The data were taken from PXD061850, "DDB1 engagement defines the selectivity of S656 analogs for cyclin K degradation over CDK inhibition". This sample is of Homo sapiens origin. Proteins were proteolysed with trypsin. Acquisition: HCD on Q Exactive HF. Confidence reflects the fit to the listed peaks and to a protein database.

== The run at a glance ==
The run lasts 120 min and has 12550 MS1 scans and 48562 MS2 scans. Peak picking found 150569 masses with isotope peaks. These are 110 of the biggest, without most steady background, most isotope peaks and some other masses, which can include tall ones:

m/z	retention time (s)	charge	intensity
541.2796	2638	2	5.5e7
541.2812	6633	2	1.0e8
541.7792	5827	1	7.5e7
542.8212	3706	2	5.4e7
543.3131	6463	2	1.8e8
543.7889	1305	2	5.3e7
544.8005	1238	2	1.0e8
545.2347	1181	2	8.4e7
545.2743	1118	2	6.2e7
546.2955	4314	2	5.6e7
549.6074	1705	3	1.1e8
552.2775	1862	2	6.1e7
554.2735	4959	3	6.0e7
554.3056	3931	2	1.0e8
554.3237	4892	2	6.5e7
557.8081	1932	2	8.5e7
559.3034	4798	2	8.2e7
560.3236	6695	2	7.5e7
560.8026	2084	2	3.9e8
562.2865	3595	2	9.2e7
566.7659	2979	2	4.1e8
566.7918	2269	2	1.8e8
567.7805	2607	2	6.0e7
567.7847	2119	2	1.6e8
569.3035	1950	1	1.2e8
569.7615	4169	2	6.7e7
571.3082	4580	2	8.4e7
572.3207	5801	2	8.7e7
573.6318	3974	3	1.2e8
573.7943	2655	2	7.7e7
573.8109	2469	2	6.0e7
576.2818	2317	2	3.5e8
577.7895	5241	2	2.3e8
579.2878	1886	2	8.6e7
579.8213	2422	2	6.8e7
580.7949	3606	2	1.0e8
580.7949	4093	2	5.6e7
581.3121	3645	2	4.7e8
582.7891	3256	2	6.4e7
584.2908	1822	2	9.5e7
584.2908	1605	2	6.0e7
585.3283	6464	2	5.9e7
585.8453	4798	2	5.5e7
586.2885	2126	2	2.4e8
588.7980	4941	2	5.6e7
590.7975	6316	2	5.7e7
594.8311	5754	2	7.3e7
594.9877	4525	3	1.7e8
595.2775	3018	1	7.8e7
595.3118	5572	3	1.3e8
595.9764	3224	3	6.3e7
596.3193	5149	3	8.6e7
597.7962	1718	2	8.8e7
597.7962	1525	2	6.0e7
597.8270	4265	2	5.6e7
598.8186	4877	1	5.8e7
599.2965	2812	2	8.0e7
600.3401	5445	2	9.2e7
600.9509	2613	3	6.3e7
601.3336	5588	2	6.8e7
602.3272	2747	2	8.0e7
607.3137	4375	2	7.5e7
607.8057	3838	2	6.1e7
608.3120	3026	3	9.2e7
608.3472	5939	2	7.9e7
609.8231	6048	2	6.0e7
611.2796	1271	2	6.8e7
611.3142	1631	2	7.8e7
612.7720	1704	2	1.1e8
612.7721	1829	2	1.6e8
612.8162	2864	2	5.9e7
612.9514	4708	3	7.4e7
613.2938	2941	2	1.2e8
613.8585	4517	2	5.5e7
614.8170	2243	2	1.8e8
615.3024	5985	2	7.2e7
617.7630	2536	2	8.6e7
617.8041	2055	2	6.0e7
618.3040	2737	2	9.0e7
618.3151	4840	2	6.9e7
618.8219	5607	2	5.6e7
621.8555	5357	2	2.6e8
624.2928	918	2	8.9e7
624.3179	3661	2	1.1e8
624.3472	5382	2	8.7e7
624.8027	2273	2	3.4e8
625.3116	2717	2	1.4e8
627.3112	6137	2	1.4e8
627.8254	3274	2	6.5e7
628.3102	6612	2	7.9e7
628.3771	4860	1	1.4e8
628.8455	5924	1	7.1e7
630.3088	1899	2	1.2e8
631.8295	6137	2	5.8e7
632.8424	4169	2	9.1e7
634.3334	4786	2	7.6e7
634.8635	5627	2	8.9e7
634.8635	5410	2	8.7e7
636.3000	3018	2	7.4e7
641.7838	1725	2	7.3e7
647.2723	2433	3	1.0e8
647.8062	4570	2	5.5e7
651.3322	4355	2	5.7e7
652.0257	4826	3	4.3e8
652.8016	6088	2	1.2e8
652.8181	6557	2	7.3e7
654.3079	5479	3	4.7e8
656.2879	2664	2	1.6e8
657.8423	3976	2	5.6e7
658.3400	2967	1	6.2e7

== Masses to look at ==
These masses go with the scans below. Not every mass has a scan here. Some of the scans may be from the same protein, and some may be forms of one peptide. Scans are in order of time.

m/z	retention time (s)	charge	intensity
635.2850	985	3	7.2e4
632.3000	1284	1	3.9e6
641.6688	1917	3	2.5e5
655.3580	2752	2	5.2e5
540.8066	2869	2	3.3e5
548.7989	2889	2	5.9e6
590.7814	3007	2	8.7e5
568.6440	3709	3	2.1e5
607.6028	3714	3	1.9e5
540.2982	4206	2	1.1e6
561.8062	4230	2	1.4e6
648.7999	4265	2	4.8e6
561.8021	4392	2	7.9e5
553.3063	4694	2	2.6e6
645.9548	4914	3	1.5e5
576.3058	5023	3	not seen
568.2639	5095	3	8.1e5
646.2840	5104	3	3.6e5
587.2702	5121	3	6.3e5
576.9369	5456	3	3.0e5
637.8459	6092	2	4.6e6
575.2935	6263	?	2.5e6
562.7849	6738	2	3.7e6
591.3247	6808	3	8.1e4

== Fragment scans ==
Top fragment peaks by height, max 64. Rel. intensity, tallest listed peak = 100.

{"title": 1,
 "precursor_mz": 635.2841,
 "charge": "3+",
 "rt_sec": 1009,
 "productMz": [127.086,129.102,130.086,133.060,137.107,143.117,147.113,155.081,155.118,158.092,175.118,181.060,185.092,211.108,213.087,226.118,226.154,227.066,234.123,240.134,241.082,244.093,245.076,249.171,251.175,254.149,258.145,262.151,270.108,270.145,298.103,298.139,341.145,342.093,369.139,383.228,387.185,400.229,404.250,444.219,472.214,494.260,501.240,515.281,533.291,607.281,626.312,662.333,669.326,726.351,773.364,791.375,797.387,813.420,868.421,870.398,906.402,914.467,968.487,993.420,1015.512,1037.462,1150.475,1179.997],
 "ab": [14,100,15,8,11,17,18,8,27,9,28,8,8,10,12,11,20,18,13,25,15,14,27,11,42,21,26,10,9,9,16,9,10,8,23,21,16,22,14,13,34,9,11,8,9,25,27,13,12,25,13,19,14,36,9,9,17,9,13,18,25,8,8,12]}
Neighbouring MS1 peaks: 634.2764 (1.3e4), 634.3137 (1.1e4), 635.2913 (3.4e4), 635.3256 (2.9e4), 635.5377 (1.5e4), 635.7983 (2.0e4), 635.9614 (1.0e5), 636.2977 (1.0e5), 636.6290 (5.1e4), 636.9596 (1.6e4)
Leading candidate: (+26)-LKDQDQDEDEEEKEK
Certainty: fairly confident
Interpreted peaks:
129.10 y1-H2O
251.18 b2-NH3
626.31 b5
258.15 y2-H2O
383.23 b3
791.38 y6
147.11 y1
906.40 y7
387.19 y6-H2O++
130.09 y1-NH3
404.25 y3
662.33 y5
773.36 y6-H2O
494.26 b4-NH3
533.29 y4
1150.48 y9
515.28 y4-H2O

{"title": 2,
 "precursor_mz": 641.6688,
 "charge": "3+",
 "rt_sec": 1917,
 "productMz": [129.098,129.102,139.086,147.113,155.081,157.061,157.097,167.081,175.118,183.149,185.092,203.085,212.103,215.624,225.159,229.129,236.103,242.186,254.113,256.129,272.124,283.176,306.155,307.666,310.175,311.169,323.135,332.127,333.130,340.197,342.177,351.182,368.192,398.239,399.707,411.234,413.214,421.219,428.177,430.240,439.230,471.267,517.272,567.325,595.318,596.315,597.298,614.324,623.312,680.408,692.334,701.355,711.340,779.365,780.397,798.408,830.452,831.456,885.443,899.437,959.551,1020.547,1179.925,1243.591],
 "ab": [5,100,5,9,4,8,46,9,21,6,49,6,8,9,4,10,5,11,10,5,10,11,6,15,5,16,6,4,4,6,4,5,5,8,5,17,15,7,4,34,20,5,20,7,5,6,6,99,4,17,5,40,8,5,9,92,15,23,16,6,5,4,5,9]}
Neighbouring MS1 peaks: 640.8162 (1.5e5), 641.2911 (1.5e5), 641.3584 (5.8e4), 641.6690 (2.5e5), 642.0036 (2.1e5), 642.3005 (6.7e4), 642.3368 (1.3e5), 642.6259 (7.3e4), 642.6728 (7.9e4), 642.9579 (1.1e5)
Leading candidate: LKPGGVGAPSSSSPSPSPSAR
Certainty: fairly confident
Interpreted peaks:
129.10 int GV-CO
614.32 y6
798.41 y8
185.09 int PS
157.10 int GV
701.36 y7
430.24 y4
175.12 y1
439.23 int PGGVGA
517.27 y5
680.41 b8
885.44 y9
311.17 int PGGV
307.67 y6++
413.21 y4-NH3
283.18 int KPG
242.19 b2
229.13 y2-NH3
254.11 int PSS-H2O
272.12 int PSS
215.62 y4++
780.40 y8-H2O
167.08 int PS-H2O
1243.59 y13
212.10 int PGG
340.20 int KPGG
597.30 y6-NH3
596.32 y6-H2O
399.71 y8++
368.19 int PGGVG
351.18 y7++
256.13 int APS
225.16 b2-NH3
155.08 int PG
342.18 y7-H2O++
1020.55 b12-H2O

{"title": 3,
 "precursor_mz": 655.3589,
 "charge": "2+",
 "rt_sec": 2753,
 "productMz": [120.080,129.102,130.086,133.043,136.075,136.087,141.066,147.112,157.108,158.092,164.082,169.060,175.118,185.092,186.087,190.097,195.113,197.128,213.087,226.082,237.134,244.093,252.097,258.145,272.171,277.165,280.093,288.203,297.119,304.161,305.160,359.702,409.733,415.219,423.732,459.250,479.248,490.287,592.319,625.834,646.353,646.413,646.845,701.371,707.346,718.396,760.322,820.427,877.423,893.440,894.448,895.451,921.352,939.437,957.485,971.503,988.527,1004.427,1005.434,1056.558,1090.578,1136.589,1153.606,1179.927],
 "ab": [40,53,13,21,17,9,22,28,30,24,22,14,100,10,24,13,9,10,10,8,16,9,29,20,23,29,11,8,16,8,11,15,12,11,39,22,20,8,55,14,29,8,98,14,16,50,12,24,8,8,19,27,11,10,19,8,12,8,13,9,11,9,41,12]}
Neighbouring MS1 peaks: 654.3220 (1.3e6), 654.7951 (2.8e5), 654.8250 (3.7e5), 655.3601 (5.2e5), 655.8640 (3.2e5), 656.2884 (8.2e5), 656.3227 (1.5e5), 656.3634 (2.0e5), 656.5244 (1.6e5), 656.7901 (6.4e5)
Leading candidate: RPVHLDQAAFR
Certainty: confident
Interpreted peaks:
175.12 y1
646.85 parent-NH3++
592.32 y5
718.40 b6
1153.61 y10
120.08 imm. F
423.73 b7++
157.11 y1-H2O
646.35 parent-H2O++
158.09 y1-NH3
820.43 y7
459.25 b8++
479.25 y8++
957.49 y8
237.13 b2-NH3
707.35 y6
359.70 b6++
701.37 b6-NH3
988.53 b9
415.22 b7-NH3++
305.16 y2-NH3
197.13 int PV
244.09 int DQ
1056.56 y9
1136.59 y10-NH3
490.29 b4
971.50 b9-NH3

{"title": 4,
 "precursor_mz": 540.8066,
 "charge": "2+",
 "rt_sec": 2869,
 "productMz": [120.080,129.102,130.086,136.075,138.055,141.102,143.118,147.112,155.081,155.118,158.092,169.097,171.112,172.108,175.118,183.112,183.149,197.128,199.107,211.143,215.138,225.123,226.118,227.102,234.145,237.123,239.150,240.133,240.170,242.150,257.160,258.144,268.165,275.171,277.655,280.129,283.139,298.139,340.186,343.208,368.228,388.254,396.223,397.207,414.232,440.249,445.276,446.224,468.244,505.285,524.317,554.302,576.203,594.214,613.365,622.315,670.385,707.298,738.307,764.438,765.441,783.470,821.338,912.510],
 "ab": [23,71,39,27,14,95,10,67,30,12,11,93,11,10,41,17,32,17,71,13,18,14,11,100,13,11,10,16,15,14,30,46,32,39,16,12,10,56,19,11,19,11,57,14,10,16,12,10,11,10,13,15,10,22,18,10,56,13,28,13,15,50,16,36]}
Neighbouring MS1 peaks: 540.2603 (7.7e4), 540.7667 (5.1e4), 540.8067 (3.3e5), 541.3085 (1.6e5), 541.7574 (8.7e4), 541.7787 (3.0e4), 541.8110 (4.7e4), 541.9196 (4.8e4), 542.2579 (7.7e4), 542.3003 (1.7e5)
Leading candidate: APELGAPGIQK
Certainty: confident
Interpreted peaks:
141.10 a2
169.10 b2
129.10 y1-H2O
147.11 y1
396.22 int PGIQ
670.39 y7
298.14 b3
783.47 y8
258.14 y2-NH3
130.09 y1-NH3
275.17 y2
912.51 y9
268.17 int PGI
257.16 y2-H2O
340.19 int PEL
613.37 y6
440.25 a5
397.21 int PELG
242.15 int LGA
445.28 y4
280.13 b3-H2O
468.24 b5
226.12 int GAP
388.25 y3
283.14 int GAPG
505.29 y10++

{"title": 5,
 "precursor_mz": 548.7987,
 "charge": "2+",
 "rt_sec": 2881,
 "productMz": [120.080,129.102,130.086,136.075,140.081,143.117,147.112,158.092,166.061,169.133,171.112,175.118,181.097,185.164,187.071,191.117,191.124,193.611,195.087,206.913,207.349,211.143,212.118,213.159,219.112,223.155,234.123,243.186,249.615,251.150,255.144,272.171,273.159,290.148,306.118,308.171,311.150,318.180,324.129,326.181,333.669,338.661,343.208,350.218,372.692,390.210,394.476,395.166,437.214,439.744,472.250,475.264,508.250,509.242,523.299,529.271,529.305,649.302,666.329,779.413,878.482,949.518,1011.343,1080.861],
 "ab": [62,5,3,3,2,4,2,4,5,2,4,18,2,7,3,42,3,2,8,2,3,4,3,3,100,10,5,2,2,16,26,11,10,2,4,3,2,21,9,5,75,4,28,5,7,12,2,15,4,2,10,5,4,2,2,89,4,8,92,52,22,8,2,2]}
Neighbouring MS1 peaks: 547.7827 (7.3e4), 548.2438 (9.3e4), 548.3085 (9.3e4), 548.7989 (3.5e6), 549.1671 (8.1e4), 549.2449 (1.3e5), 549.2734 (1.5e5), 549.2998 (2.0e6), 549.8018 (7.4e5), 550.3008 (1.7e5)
Leading candidate: FAVLHGEAPR
Certainty: confident
Interpreted peaks:
219.11 b2
666.33 y6
529.27 y5
333.67 y6++
120.08 imm. F
779.41 y7
191.12 a2
343.21 y3
255.14 y2-NH3
878.48 y8
318.18 b3
175.12 y1
251.15 int LH
395.17 int HGEA
390.21 y7++
272.17 y2
223.16 int LH-CO
472.25 y4
324.13 int HGE
195.09 int HG
949.52 y9
649.30 y6-NH3
185.16 int VL-CO
326.18 y3-NH3
475.26 y9++
350.22 int VLH
171.11 int AV
437.21 int LHGE
143.12 int AV-CO
158.09 y1-NH3
306.12 int HGE-H2O
187.07 int GE
213.16 int VL
308.17 int LHG
439.74 y8++

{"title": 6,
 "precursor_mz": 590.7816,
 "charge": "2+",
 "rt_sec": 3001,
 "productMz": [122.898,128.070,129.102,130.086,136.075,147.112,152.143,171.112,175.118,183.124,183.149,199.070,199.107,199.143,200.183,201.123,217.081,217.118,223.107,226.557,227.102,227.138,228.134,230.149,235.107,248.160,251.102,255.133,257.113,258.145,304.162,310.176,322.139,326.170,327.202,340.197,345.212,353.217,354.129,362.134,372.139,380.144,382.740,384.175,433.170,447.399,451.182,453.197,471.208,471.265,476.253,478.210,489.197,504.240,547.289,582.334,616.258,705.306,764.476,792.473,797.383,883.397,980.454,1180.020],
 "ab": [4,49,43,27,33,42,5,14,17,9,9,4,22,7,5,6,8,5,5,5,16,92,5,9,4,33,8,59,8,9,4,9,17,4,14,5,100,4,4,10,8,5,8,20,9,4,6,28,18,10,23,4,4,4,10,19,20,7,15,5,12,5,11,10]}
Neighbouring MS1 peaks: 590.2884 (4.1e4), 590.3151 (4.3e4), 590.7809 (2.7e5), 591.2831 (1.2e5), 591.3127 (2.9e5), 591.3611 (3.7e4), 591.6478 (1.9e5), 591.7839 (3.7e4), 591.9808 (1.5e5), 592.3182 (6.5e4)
Leading candidate: (+26)-VEESYAMPTK
Certainty: fairly confident
Interpreted peaks:
345.21 y3
227.14 a2
255.13 b2
129.10 y1-H2O
147.11 y1
136.08 imm. Y
248.16 y2
453.20 b4-H2O
130.09 y1-NH3
476.25 y4
199.11 int PT
616.26 b5-H2O
384.18 b3
471.21 b4
322.14 int SYA
327.20 y3-H2O
171.11 int PT-CO
797.38 y7
362.13 int ESY-H2O
547.29 y5
230.15 y2-H2O
217.08 int ES
251.10 int SY
705.31 b6
451.18 int ESYA
380.14 int ESY
223.11 int SY-CO
199.07 int ES-H2O
235.11 int YA

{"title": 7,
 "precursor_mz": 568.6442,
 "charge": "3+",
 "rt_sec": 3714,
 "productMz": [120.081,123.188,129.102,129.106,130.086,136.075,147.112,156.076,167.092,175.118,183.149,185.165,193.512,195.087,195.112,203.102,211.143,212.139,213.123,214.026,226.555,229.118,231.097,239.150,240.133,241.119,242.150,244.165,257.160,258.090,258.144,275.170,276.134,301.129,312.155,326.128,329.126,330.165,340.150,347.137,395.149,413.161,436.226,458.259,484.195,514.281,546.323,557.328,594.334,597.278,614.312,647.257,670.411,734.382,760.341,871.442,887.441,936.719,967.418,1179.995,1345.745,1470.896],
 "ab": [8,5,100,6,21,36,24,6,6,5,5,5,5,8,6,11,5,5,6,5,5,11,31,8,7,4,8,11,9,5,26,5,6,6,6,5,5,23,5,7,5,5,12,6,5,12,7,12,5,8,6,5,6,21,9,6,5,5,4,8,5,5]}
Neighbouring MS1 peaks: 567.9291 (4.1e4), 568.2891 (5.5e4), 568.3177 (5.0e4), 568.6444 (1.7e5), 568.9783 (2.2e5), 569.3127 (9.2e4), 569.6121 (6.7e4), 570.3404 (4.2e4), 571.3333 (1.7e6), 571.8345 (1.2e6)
Leading candidate: KTEVVIYHGMSALQK
Certainty: confident
Interpreted peaks:
129.10 y1-H2O
136.08 imm. Y
258.14 y2-NH3
147.11 y1
330.17 int TEV
130.09 y1-NH3
734.38 y7
514.28 b9++
436.23 y8++
557.33 b5
257.16 y2-H2O
546.32 y5
347.14 int GMSA
213.12 b2-NH3
614.31 b11-H2O++
871.44 y8
458.26 b4
312.16 int TEV-H2O
670.41 b6
413.16 int HGMS
326.13 int HGM
212.14 b2-H2O
275.17 y2

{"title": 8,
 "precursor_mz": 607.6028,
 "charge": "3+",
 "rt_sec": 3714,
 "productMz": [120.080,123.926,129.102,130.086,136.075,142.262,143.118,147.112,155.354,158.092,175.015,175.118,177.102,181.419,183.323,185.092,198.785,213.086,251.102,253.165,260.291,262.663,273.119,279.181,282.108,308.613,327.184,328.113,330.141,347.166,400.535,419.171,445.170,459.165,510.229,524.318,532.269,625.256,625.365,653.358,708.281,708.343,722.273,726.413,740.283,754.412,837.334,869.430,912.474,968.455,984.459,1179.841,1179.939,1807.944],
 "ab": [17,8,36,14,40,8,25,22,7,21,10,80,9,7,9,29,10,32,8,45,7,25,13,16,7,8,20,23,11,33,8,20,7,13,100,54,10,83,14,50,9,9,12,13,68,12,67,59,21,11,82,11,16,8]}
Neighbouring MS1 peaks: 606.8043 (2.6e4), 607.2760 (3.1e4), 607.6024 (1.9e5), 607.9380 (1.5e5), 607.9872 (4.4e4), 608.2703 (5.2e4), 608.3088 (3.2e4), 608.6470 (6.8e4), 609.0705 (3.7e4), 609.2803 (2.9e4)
Leading candidate: (+26)-IRLDETDDPDDYGDR
Certainty: fairly confident
Interpreted peaks:
510.23 y4
625.26 y5
984.46 b8
175.12 y1
740.28 y6
837.33 y7
869.43 b7
524.32 b4
653.36 b5
136.08 imm. Y
347.17 y3
213.09 int DP
185.09 int DP-CO
262.66 b4++
328.11 int DDP
158.09 y1-NH3
327.18 b5++
419.17 y7++
279.18 b2-NH3
625.37 a5
726.41 a6
273.12 y2-NH3
754.41 b6
722.27 y6-H2O
330.14 y3-NH3

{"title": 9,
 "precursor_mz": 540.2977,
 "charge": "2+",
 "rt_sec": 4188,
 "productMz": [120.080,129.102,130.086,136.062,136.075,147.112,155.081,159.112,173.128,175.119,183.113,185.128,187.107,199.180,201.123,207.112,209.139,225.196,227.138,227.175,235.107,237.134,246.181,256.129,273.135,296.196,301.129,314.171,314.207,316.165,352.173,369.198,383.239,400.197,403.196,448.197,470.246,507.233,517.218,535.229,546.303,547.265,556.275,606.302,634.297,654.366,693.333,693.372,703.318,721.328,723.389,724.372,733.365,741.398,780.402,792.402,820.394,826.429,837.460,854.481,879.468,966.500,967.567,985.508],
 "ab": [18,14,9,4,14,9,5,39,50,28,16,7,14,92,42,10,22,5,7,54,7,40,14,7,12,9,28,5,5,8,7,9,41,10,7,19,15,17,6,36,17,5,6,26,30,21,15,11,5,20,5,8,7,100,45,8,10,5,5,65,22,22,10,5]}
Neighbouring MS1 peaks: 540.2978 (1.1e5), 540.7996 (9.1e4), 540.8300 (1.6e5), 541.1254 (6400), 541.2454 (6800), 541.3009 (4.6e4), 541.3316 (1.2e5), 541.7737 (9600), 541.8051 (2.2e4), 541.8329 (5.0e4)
Leading candidate: ISVSFYHVK
Certainty: confident
Interpreted peaks:
173.13 a2
780.40 y6
201.12 b2
383.24 y3
535.23 int SFYH
966.50 y8
879.47 y7
448.20 int FYH
120.08 imm. F
546.30 y4
183.11 b2-H2O
129.10 y1-H2O
136.08 imm. Y
246.18 y2
693.37 y5
400.20 int YHV
147.11 y1
130.09 y1-NH3
547.27 int FYHV
Looks chimeric with: ILISLATGHR [z=2] - y1 175.12, b2 227.18, y3 369.20, y4 470.25, y6 654.37, y7 741.40, y8 854.48, y9 967.57

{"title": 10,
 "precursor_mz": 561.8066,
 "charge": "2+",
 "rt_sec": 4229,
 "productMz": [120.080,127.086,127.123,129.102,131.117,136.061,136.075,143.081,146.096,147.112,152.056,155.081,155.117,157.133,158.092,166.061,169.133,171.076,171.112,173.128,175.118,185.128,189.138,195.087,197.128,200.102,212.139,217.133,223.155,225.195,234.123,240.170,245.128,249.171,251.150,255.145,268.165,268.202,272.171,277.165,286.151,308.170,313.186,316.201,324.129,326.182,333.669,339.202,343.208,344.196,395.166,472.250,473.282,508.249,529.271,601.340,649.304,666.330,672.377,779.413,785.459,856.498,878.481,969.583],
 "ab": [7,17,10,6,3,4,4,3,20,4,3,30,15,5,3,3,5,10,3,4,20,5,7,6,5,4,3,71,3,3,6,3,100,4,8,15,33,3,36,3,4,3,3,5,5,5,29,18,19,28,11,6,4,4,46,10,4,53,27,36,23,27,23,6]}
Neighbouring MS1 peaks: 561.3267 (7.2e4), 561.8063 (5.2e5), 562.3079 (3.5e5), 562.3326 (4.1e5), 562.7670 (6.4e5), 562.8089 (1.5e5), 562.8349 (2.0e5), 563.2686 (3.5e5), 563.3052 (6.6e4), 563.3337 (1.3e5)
Compared with scan 5, this peptide measures about 26.02 Da heavier. Recurring here: scan 5's y2, y3, y4, y5, y6, y6++, y7 and y8. Moved by the same mass: scan 5's b2 to 245.13, b3 to 344.20.
Leading candidate: (+26)-FAVLHGEAPR
Certainty: fairly confident
Interpreted peaks:
245.13 b2
217.13 a2
666.33 y6
529.27 y5
779.41 y7
272.17 y2
333.67 y6++
344.20 b3
878.48 y8
175.12 y1
146.10 a1
343.21 y3
255.15 y2-NH3
395.17 int HGEA
251.15 int LH
120.08 imm. F
195.09 int HG
472.25 y4
326.18 b6++
324.13 int HGE
316.20 a3
649.30 y6-NH3
223.16 int LH-CO
171.11 int AV
158.09 y1-NH3
308.17 int LHG

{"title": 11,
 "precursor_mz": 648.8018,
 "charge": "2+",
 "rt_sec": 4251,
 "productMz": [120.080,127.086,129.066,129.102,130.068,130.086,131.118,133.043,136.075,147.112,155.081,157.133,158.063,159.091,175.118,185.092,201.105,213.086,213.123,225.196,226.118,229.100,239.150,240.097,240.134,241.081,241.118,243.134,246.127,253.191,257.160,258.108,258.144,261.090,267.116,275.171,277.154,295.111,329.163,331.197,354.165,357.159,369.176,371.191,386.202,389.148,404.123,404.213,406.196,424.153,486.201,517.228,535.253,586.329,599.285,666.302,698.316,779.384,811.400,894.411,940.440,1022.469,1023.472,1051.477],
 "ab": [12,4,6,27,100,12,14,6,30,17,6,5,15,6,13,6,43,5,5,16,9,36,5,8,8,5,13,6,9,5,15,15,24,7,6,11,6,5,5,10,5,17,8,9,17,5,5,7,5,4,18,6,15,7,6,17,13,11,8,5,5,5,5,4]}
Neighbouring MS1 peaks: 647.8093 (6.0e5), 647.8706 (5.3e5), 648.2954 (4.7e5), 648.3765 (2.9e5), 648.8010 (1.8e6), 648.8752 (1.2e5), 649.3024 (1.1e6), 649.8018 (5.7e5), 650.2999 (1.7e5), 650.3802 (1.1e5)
Leading candidate: (+26)-MAQELYMEQK
Certainty: fairly confident
Interpreted peaks:
130.07 a1
201.11 a2
229.10 b2
136.08 imm. Y
129.10 y1-H2O
258.14 y2-NH3
486.20 b4
386.20 y3-H2O
357.16 b3
147.11 y1
258.11 int QE
257.16 y2-H2O
535.25 y4
158.06 b1
698.32 y5
130.09 y1-NH3
275.17 y2
371.19 int QEL
240.10 int QE-H2O
811.40 y6
261.09 int ME
404.21 y3
243.13 int EL
277.15 int LY
267.12 int YM-CO
599.29 b5
295.11 int YM
406.20 int ELY
329.16 a3
940.44 y7
389.15 int MEQ
424.15 int YME
1051.48 y8-NH3

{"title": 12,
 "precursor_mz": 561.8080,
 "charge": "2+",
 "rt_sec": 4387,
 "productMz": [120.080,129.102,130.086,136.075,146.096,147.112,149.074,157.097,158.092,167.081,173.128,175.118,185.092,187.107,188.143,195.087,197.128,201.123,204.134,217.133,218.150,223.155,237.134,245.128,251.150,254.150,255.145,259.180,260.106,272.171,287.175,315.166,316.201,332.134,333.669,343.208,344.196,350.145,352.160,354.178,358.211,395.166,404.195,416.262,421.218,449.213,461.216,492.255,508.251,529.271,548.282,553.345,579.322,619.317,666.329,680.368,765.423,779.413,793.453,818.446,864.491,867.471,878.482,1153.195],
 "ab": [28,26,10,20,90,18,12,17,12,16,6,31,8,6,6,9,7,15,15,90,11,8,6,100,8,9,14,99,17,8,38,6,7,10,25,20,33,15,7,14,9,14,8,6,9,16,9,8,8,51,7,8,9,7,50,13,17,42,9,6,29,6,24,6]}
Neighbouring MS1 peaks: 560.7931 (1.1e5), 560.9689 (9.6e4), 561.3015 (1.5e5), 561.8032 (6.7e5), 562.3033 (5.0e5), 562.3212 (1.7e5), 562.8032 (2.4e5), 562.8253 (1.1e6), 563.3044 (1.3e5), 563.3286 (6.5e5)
Same precursor as scan 10, but 3 min later. The peaks in common include scan 10's y1, y2, y3, y5, y6, y6++, y7 and y8.
Leading candidate: (+26)-FAVLHGEAPR
Certainty: fairly confident
Interpreted peaks:
245.13 b2
146.10 a1
217.13 a2
529.27 y5
666.33 y6
779.41 y7
344.20 b3
175.12 y1
120.08 imm. F
333.67 y6++
878.48 y8
343.21 y3
395.17 int HGEA
255.15 y2-NH3
158.09 y1-NH3
195.09 int HG
272.17 y2
223.16 int LH-CO
251.15 int LH
316.20 a3

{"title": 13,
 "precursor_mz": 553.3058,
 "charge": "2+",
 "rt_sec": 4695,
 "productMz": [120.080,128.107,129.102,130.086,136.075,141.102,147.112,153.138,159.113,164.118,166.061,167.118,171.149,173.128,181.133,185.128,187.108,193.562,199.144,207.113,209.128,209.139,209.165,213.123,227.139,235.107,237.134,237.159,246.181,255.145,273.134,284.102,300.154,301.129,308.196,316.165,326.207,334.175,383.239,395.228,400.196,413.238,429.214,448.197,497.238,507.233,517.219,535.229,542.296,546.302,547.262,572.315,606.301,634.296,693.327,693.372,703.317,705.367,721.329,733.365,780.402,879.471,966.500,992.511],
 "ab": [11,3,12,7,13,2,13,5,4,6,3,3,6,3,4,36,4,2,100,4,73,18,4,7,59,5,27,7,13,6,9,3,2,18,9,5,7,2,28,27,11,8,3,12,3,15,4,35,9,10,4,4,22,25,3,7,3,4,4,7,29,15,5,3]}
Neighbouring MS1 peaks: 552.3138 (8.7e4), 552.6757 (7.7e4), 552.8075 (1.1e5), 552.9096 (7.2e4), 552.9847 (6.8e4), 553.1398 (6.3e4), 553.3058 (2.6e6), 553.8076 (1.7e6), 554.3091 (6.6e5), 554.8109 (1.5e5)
Compared with scan 9, the neutral mass is about 26.02 Da heavier. Shared peaks include scan 9's y1, y2, y3, y4, y5, y6, y7 and y8. Shifted by that mass: that scan's b2 to 227.14.
Leading candidate: (+26)-ISVSFYHVK
Certainty: fairly confident
Interpreted peaks:
199.14 a2
209.13 b2-H2O
227.14 b2
535.23 int SFYH
780.40 y6
383.24 y3
237.13 int HV
395.23 b4-H2O
301.13 int YH
209.14 int HV-CO
879.47 y7
147.11 y1
136.08 imm. Y
246.18 y2
448.20 int FYH
129.10 y1-H2O
400.20 int YHV
120.08 imm. F
546.30 y4
542.30 b5-H2O
308.20 b3-H2O
273.13 int YH-CO
413.24 b4
693.37 y5
326.21 b3
130.09 y1-NH3
316.17 int VSF-H2O
235.11 int SF
966.50 y8
187.11 int SV
547.26 int FYHV
207.11 int SF-CO
159.11 int SV-CO
497.24 int VSFY
334.18 int VSF

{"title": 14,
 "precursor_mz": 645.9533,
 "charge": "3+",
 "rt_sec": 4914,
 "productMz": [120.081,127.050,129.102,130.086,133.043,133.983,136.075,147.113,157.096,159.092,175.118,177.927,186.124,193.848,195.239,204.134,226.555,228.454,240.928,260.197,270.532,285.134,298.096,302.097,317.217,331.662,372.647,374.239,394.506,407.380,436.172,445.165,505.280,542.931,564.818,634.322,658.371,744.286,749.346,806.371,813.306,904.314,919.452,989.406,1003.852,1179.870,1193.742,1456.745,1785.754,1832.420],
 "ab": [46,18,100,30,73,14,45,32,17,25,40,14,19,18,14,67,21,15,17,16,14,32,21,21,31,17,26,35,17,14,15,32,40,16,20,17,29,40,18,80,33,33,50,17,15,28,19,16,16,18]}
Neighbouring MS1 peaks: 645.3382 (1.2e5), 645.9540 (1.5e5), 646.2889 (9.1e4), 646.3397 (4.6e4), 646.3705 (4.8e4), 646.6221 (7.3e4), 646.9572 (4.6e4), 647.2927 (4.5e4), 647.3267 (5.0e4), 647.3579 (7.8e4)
Leading candidate: FHC(cam)QNGC(cam)ILGDEMGLGK
Certainty: confident
Interpreted peaks:
129.10 y1-H2O
806.37 y8
133.04 imm. C(cam)
204.13 y2
919.45 y9
120.08 imm. F
505.28 y5
744.29 b6
374.24 y4
904.31 b7
445.17 b3
285.13 b2
147.11 y1
317.22 y3
130.09 y1-NH3
372.65 b6++
302.10 int GDE
298.10 int HC(cam)
186.12 y2-H2O
749.35 y7
634.32 y6

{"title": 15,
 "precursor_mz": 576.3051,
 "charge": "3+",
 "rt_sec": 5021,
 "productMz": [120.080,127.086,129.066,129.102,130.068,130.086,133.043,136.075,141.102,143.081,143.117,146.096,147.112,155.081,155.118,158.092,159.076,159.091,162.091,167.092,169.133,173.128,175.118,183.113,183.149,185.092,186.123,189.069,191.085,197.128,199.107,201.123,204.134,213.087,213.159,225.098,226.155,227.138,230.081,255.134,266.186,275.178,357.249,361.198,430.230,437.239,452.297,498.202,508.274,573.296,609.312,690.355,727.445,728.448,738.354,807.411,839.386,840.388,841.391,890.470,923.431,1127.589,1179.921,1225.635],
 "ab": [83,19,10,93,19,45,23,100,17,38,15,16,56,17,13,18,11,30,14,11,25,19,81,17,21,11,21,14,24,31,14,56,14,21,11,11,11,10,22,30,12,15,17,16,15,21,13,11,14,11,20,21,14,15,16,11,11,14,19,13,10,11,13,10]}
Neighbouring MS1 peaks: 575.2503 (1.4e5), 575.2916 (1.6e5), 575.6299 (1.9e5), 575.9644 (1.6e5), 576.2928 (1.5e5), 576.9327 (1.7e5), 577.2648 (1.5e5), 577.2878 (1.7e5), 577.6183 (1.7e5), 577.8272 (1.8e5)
Leading candidate: (+26)-LGVRPPASGQETFWR
Certainty: leaning
Interpreted peaks:
120.08 imm. F
175.12 y1
197.13 b2
159.09 imm. W
169.13 a2
609.31 y4
158.09 y1-NH3
738.35 y5
361.20 y2
275.18 b5++
452.30 b4
923.43 y7

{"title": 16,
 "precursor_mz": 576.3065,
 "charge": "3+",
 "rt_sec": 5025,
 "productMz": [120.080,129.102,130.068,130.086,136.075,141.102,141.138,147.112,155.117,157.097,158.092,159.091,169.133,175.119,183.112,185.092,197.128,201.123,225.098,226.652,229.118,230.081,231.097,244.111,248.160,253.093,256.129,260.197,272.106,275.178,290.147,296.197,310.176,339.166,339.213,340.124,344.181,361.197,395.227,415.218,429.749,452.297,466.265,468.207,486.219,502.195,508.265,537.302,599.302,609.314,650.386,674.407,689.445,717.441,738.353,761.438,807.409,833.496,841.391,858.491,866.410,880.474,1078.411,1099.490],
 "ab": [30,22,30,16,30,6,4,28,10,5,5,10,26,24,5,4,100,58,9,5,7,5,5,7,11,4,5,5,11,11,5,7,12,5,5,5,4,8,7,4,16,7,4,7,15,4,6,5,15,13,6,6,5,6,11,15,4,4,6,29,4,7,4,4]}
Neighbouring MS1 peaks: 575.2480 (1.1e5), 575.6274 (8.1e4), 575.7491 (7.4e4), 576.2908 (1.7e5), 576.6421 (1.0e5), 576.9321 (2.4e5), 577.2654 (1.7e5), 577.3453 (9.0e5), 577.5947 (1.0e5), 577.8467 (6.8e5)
Leading candidate: (+26)-LGVRPPASGQETFWR
Certainty: leaning
Interpreted peaks:
197.13 b2
120.08 imm. F
169.13 a2
175.12 y1
609.31 y4
738.35 y5
275.18 b5++
159.09 imm. W
361.20 y2
452.30 b4
296.20 b3
717.44 b7
508.27 y3
689.45 a7
256.13 int PAS
226.65 b4++
158.09 y1-NH3
866.41 y6

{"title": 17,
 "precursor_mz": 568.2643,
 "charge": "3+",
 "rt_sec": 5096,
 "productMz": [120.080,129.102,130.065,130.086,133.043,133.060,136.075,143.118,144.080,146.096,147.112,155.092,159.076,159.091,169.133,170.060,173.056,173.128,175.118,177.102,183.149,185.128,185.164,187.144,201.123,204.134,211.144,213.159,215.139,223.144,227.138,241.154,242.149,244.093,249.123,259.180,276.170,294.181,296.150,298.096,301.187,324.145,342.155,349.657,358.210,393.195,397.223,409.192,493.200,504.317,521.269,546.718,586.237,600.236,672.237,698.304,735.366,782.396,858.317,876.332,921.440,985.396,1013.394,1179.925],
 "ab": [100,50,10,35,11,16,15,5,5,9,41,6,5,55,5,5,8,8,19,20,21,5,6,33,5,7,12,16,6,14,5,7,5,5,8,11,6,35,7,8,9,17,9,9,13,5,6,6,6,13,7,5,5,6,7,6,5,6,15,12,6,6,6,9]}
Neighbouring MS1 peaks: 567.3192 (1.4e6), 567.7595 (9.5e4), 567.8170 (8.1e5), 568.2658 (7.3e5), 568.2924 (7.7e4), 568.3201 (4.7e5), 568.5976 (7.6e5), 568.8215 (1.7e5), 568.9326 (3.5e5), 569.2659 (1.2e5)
Leading candidate: GFHC(cam)ESSAHWPIFK
Certainty: confident
Interpreted peaks:
120.08 imm. F
159.09 imm. W
129.10 y1-H2O
147.11 y1
294.18 y2
130.09 y1-NH3
183.15 int PI-CO
177.10 a2
324.15 b3-H2O
858.32 b8-H2O
504.32 y4
358.21 int PIF
211.14 int PI
876.33 b8
133.04 imm. C(cam)
342.16 b3
298.10 int HC(cam)
204.13 y3++
985.40 a9
1013.39 b9
600.24 b10++
397.22 int WPI
276.17 y2-H2O
159.08 int SA

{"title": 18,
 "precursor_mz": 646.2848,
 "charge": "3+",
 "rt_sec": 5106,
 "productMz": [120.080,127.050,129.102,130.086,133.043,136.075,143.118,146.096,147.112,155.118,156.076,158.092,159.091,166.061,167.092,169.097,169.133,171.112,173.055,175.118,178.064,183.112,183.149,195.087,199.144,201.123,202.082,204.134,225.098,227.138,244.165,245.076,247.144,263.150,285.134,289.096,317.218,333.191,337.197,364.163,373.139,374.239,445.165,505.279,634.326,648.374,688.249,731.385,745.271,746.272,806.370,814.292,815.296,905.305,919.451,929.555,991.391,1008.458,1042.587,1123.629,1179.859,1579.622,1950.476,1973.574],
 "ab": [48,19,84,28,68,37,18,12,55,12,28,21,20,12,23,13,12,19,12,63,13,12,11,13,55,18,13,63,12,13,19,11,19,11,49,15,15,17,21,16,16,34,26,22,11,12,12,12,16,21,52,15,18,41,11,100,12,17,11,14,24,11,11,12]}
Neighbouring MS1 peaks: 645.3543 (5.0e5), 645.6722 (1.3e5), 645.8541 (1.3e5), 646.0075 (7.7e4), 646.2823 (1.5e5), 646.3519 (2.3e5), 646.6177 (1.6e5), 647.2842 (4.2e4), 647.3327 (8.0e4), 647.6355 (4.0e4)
Compared with scan 14, the neutral mass is about 0.99 Da heavier. Recurring here: that scan's y1, y2, y3, y4, y5, y6, y8 and y9. Moved by the same mass, divided by the ion's charge: that scan's b6 to 745.27, b6++ to 373.14, b7 to 905.31.
Leading candidate: FHC(cam)QN(deam)GC(cam)ILGDEMGLGK
Certainty: confident
Interpreted peaks:
129.10 y1-H2O
133.04 imm. C(cam)
204.13 y2
147.11 y1
806.37 y8
285.13 b2
120.08 imm. F
905.31 b7
374.24 y4
130.09 y1-NH3
445.17 b3
505.28 y5
745.27 b6
373.14 b6++
317.22 y3
688.25 b5
919.45 y9
634.33 y6

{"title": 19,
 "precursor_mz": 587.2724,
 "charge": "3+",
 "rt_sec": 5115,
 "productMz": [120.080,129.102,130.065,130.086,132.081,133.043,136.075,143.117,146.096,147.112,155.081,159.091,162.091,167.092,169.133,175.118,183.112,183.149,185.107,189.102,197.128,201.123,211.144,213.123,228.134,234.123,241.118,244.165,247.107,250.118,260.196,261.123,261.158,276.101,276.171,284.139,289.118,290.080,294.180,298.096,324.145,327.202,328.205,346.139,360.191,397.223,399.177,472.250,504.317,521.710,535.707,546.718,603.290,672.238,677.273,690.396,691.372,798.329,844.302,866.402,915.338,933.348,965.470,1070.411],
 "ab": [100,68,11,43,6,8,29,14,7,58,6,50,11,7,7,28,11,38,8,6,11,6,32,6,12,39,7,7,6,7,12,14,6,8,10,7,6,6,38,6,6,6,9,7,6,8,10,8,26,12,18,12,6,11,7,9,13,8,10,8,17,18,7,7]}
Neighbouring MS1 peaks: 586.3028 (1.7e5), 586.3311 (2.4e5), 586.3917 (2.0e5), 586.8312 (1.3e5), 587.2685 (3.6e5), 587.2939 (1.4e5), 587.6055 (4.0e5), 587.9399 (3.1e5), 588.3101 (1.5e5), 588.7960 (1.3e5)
Leading candidate: GFH(cam)C(cam)ESSAHWPIFK
Certainty: tentative
Other candidates: (cam)-GFHC(cam)ESSAHWPIFK (doubtful)
Interpreted peaks for the first candidate:
120.08 imm. F
129.10 y1-H2O
147.11 y1
159.09 imm. W
130.09 y1-NH3
183.15 int PI-CO
294.18 y2
211.14 int PI
504.32 y4
933.35 b8
535.71 b9++
915.34 b8-H2O
844.30 b7-H2O
399.18 b3
276.17 y2-H2O
690.40 y5
397.22 int WPI
133.04 imm. C(cam)
1070.41 b9
677.27 b11++
284.14 int WP
261.16 int IF
324.15 int HW
290.08 int C(cam)E

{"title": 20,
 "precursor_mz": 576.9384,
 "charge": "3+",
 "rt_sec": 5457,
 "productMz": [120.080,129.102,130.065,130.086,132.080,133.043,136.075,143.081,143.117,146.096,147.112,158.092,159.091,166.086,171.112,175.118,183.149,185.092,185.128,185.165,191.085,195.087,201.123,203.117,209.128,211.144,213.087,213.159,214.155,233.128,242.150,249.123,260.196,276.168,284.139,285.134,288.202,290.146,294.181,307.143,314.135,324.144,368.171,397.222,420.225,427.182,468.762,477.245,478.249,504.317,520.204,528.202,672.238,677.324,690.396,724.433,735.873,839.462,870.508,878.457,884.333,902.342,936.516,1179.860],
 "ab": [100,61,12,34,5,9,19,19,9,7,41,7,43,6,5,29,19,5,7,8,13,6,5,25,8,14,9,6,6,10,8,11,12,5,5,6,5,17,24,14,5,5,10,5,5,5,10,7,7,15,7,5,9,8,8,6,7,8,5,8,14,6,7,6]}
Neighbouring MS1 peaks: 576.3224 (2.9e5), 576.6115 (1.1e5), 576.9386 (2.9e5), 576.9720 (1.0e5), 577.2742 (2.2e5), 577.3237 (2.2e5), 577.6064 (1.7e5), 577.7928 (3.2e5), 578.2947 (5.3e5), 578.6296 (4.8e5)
Compared with scan 17, this peptide measures about 26.02 Da heavier. The peaks in common include that scan's y1, y2 and y4. Moved by the same mass: that scan's b3 to 368.17, b8 to 902.34.
Leading candidate: (+26)-GFHC(cam)ESSAHWPIFK
Certainty: fairly confident
Interpreted peaks:
120.08 imm. F
129.10 y1-H2O
159.09 imm. W
147.11 y1
130.09 y1-NH3
203.12 a2
294.18 y2
504.32 y4
884.33 b8-H2O
368.17 b3
133.04 imm. C(cam)
690.40 y5
520.20 b9++
902.34 b8
397.22 int WPI
276.17 y2-H2O
528.20 b4

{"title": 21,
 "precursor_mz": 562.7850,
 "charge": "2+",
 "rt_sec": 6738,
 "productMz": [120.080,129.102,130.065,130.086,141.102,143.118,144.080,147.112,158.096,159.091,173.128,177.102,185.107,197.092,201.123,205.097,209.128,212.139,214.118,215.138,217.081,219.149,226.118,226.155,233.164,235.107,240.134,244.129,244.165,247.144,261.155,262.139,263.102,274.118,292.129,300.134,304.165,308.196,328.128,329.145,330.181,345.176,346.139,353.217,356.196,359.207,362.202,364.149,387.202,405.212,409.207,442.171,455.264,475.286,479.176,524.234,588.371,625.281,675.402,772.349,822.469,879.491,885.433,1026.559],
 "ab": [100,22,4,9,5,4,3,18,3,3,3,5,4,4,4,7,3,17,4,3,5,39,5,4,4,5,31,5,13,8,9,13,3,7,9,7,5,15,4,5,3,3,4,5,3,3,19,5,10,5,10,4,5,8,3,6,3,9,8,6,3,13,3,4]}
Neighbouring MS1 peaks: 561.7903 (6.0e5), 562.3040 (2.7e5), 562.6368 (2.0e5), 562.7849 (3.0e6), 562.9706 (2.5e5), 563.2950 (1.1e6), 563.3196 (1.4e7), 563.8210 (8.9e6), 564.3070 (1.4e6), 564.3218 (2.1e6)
Leading candidate: (+26)-VNLFTDFDK
Certainty: fairly confident
Interpreted peaks:
120.08 imm. F
240.13 b2
129.10 y1-H2O
147.11 y1
212.14 a2
262.14 y2
409.21 y3
625.28 y5
130.09 y1-NH3
772.35 y6
524.23 y4
217.08 int TD
364.15 int FTD
353.22 b3
235.11 int DF-CO
244.13 y2-H2O
346.14 int FTD-H2O
885.43 y7
263.10 int DF
479.18 int TDFD

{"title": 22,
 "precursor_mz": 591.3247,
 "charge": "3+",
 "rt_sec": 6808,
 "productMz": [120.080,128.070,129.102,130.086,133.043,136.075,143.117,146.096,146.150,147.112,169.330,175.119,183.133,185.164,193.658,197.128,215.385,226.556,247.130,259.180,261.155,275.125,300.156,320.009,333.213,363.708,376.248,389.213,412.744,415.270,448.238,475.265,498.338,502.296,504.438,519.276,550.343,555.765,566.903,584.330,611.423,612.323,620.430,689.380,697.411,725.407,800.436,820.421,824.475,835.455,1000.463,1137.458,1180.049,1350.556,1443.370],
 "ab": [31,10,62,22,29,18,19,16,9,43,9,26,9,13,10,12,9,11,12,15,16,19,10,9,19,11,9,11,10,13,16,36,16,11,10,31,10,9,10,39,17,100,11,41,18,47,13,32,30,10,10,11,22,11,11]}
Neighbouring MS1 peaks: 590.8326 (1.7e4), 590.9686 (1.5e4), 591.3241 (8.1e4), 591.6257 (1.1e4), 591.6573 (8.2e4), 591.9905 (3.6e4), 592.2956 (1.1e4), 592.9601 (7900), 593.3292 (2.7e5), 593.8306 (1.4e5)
Leading candidate: (pyro)-QIIHHLVQMGLADSVK
Certainty: confident
Interpreted peaks:
612.32 b5
129.10 y1-H2O
725.41 b6
147.11 y1
689.38 y7
584.33 a5
475.27 b4
820.42 y8
519.28 y5
824.48 b7
130.09 y1-NH3
333.21 y3
275.13 int HH
697.41 a6
448.24 y4
197.13 a2
247.13 int HH-CO
412.74 b7++
300.16 int LAD

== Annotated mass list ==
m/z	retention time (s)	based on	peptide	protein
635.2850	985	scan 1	(+26)-LKDQDQDEDEEEKEK	GTF2F1
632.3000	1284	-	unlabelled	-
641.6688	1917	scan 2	LKPGGVGAPSSSSPSPSPSAR	SYMPK
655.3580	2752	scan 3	RPVHLDQAAFR	XRN2
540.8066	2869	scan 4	APELGAPGIQK	TIMELESS
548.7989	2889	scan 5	FAVLHGEAPR	EIF3B
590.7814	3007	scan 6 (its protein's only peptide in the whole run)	(+26)-VEESYAMPTK	MRPL48 (rests on one peptide)
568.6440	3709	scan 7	KTEVVIYHGMSALQK	CHD1L
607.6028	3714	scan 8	(+26)-IRLDETDDPDDYGDR	CAPN1
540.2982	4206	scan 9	ISVSFYHVK	EIF3B
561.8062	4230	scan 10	(+26)-FAVLHGEAPR	EIF3B
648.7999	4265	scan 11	(+26)-MAQELYMEQK	EIF3B
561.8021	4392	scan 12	(+26)-FAVLHGEAPR	EIF3B
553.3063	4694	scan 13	(+26)-ISVSFYHVK	EIF3B
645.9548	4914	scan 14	FHC(cam)QNGC(cam)ILGDEMGLGK	CHD1L
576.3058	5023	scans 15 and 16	(+26)-LGVRPPASGQETFWR (uncertain)	TIMELESS, if the peptide is right
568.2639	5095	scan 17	GFHC(cam)ESSAHWPIFK	EIF3B
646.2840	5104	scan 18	FHC(cam)QN(deam)GC(cam)ILGDEMGLGK	CHD1L
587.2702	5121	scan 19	GFH(cam)C(cam)ESSAHWPIFK (only a guess)	EIF3B, if the peptide is right
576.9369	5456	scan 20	(+26)-GFHC(cam)ESSAHWPIFK	EIF3B
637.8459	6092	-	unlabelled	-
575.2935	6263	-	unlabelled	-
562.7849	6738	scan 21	(+26)-VNLFTDFDK	EIF3B
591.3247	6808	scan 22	(pyro)-QIIHHLVQMGLADSVK	TIMELESS

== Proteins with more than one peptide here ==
- Scans 4 and 22: 2 peptides of Protein timeless homolog (TIMELESS, Q9UNS1). These scans cover residues 862-877 and 1186-1196 of its 1208 residues. Scans 15 and 16 may belong here too.
- Scans 5, 9, 10, 11, 12, 13, 17, 20 and 21: 5 peptides of Eukaryotic translation initiation factor 3 subunit B (EIF3B, P55884). These scans cover residues 263-271, 417-430, 577-595 and 763-772 of its 814 residues. Scan 19 may belong here too.
- Scans 7, 14 and 18: 2 peptides of Chromodomain-helicase-DNA-binding protein 1-like (CHD1L, Q86WJ1). These scans cover residues 61-77 and 273-287 of its 897 residues.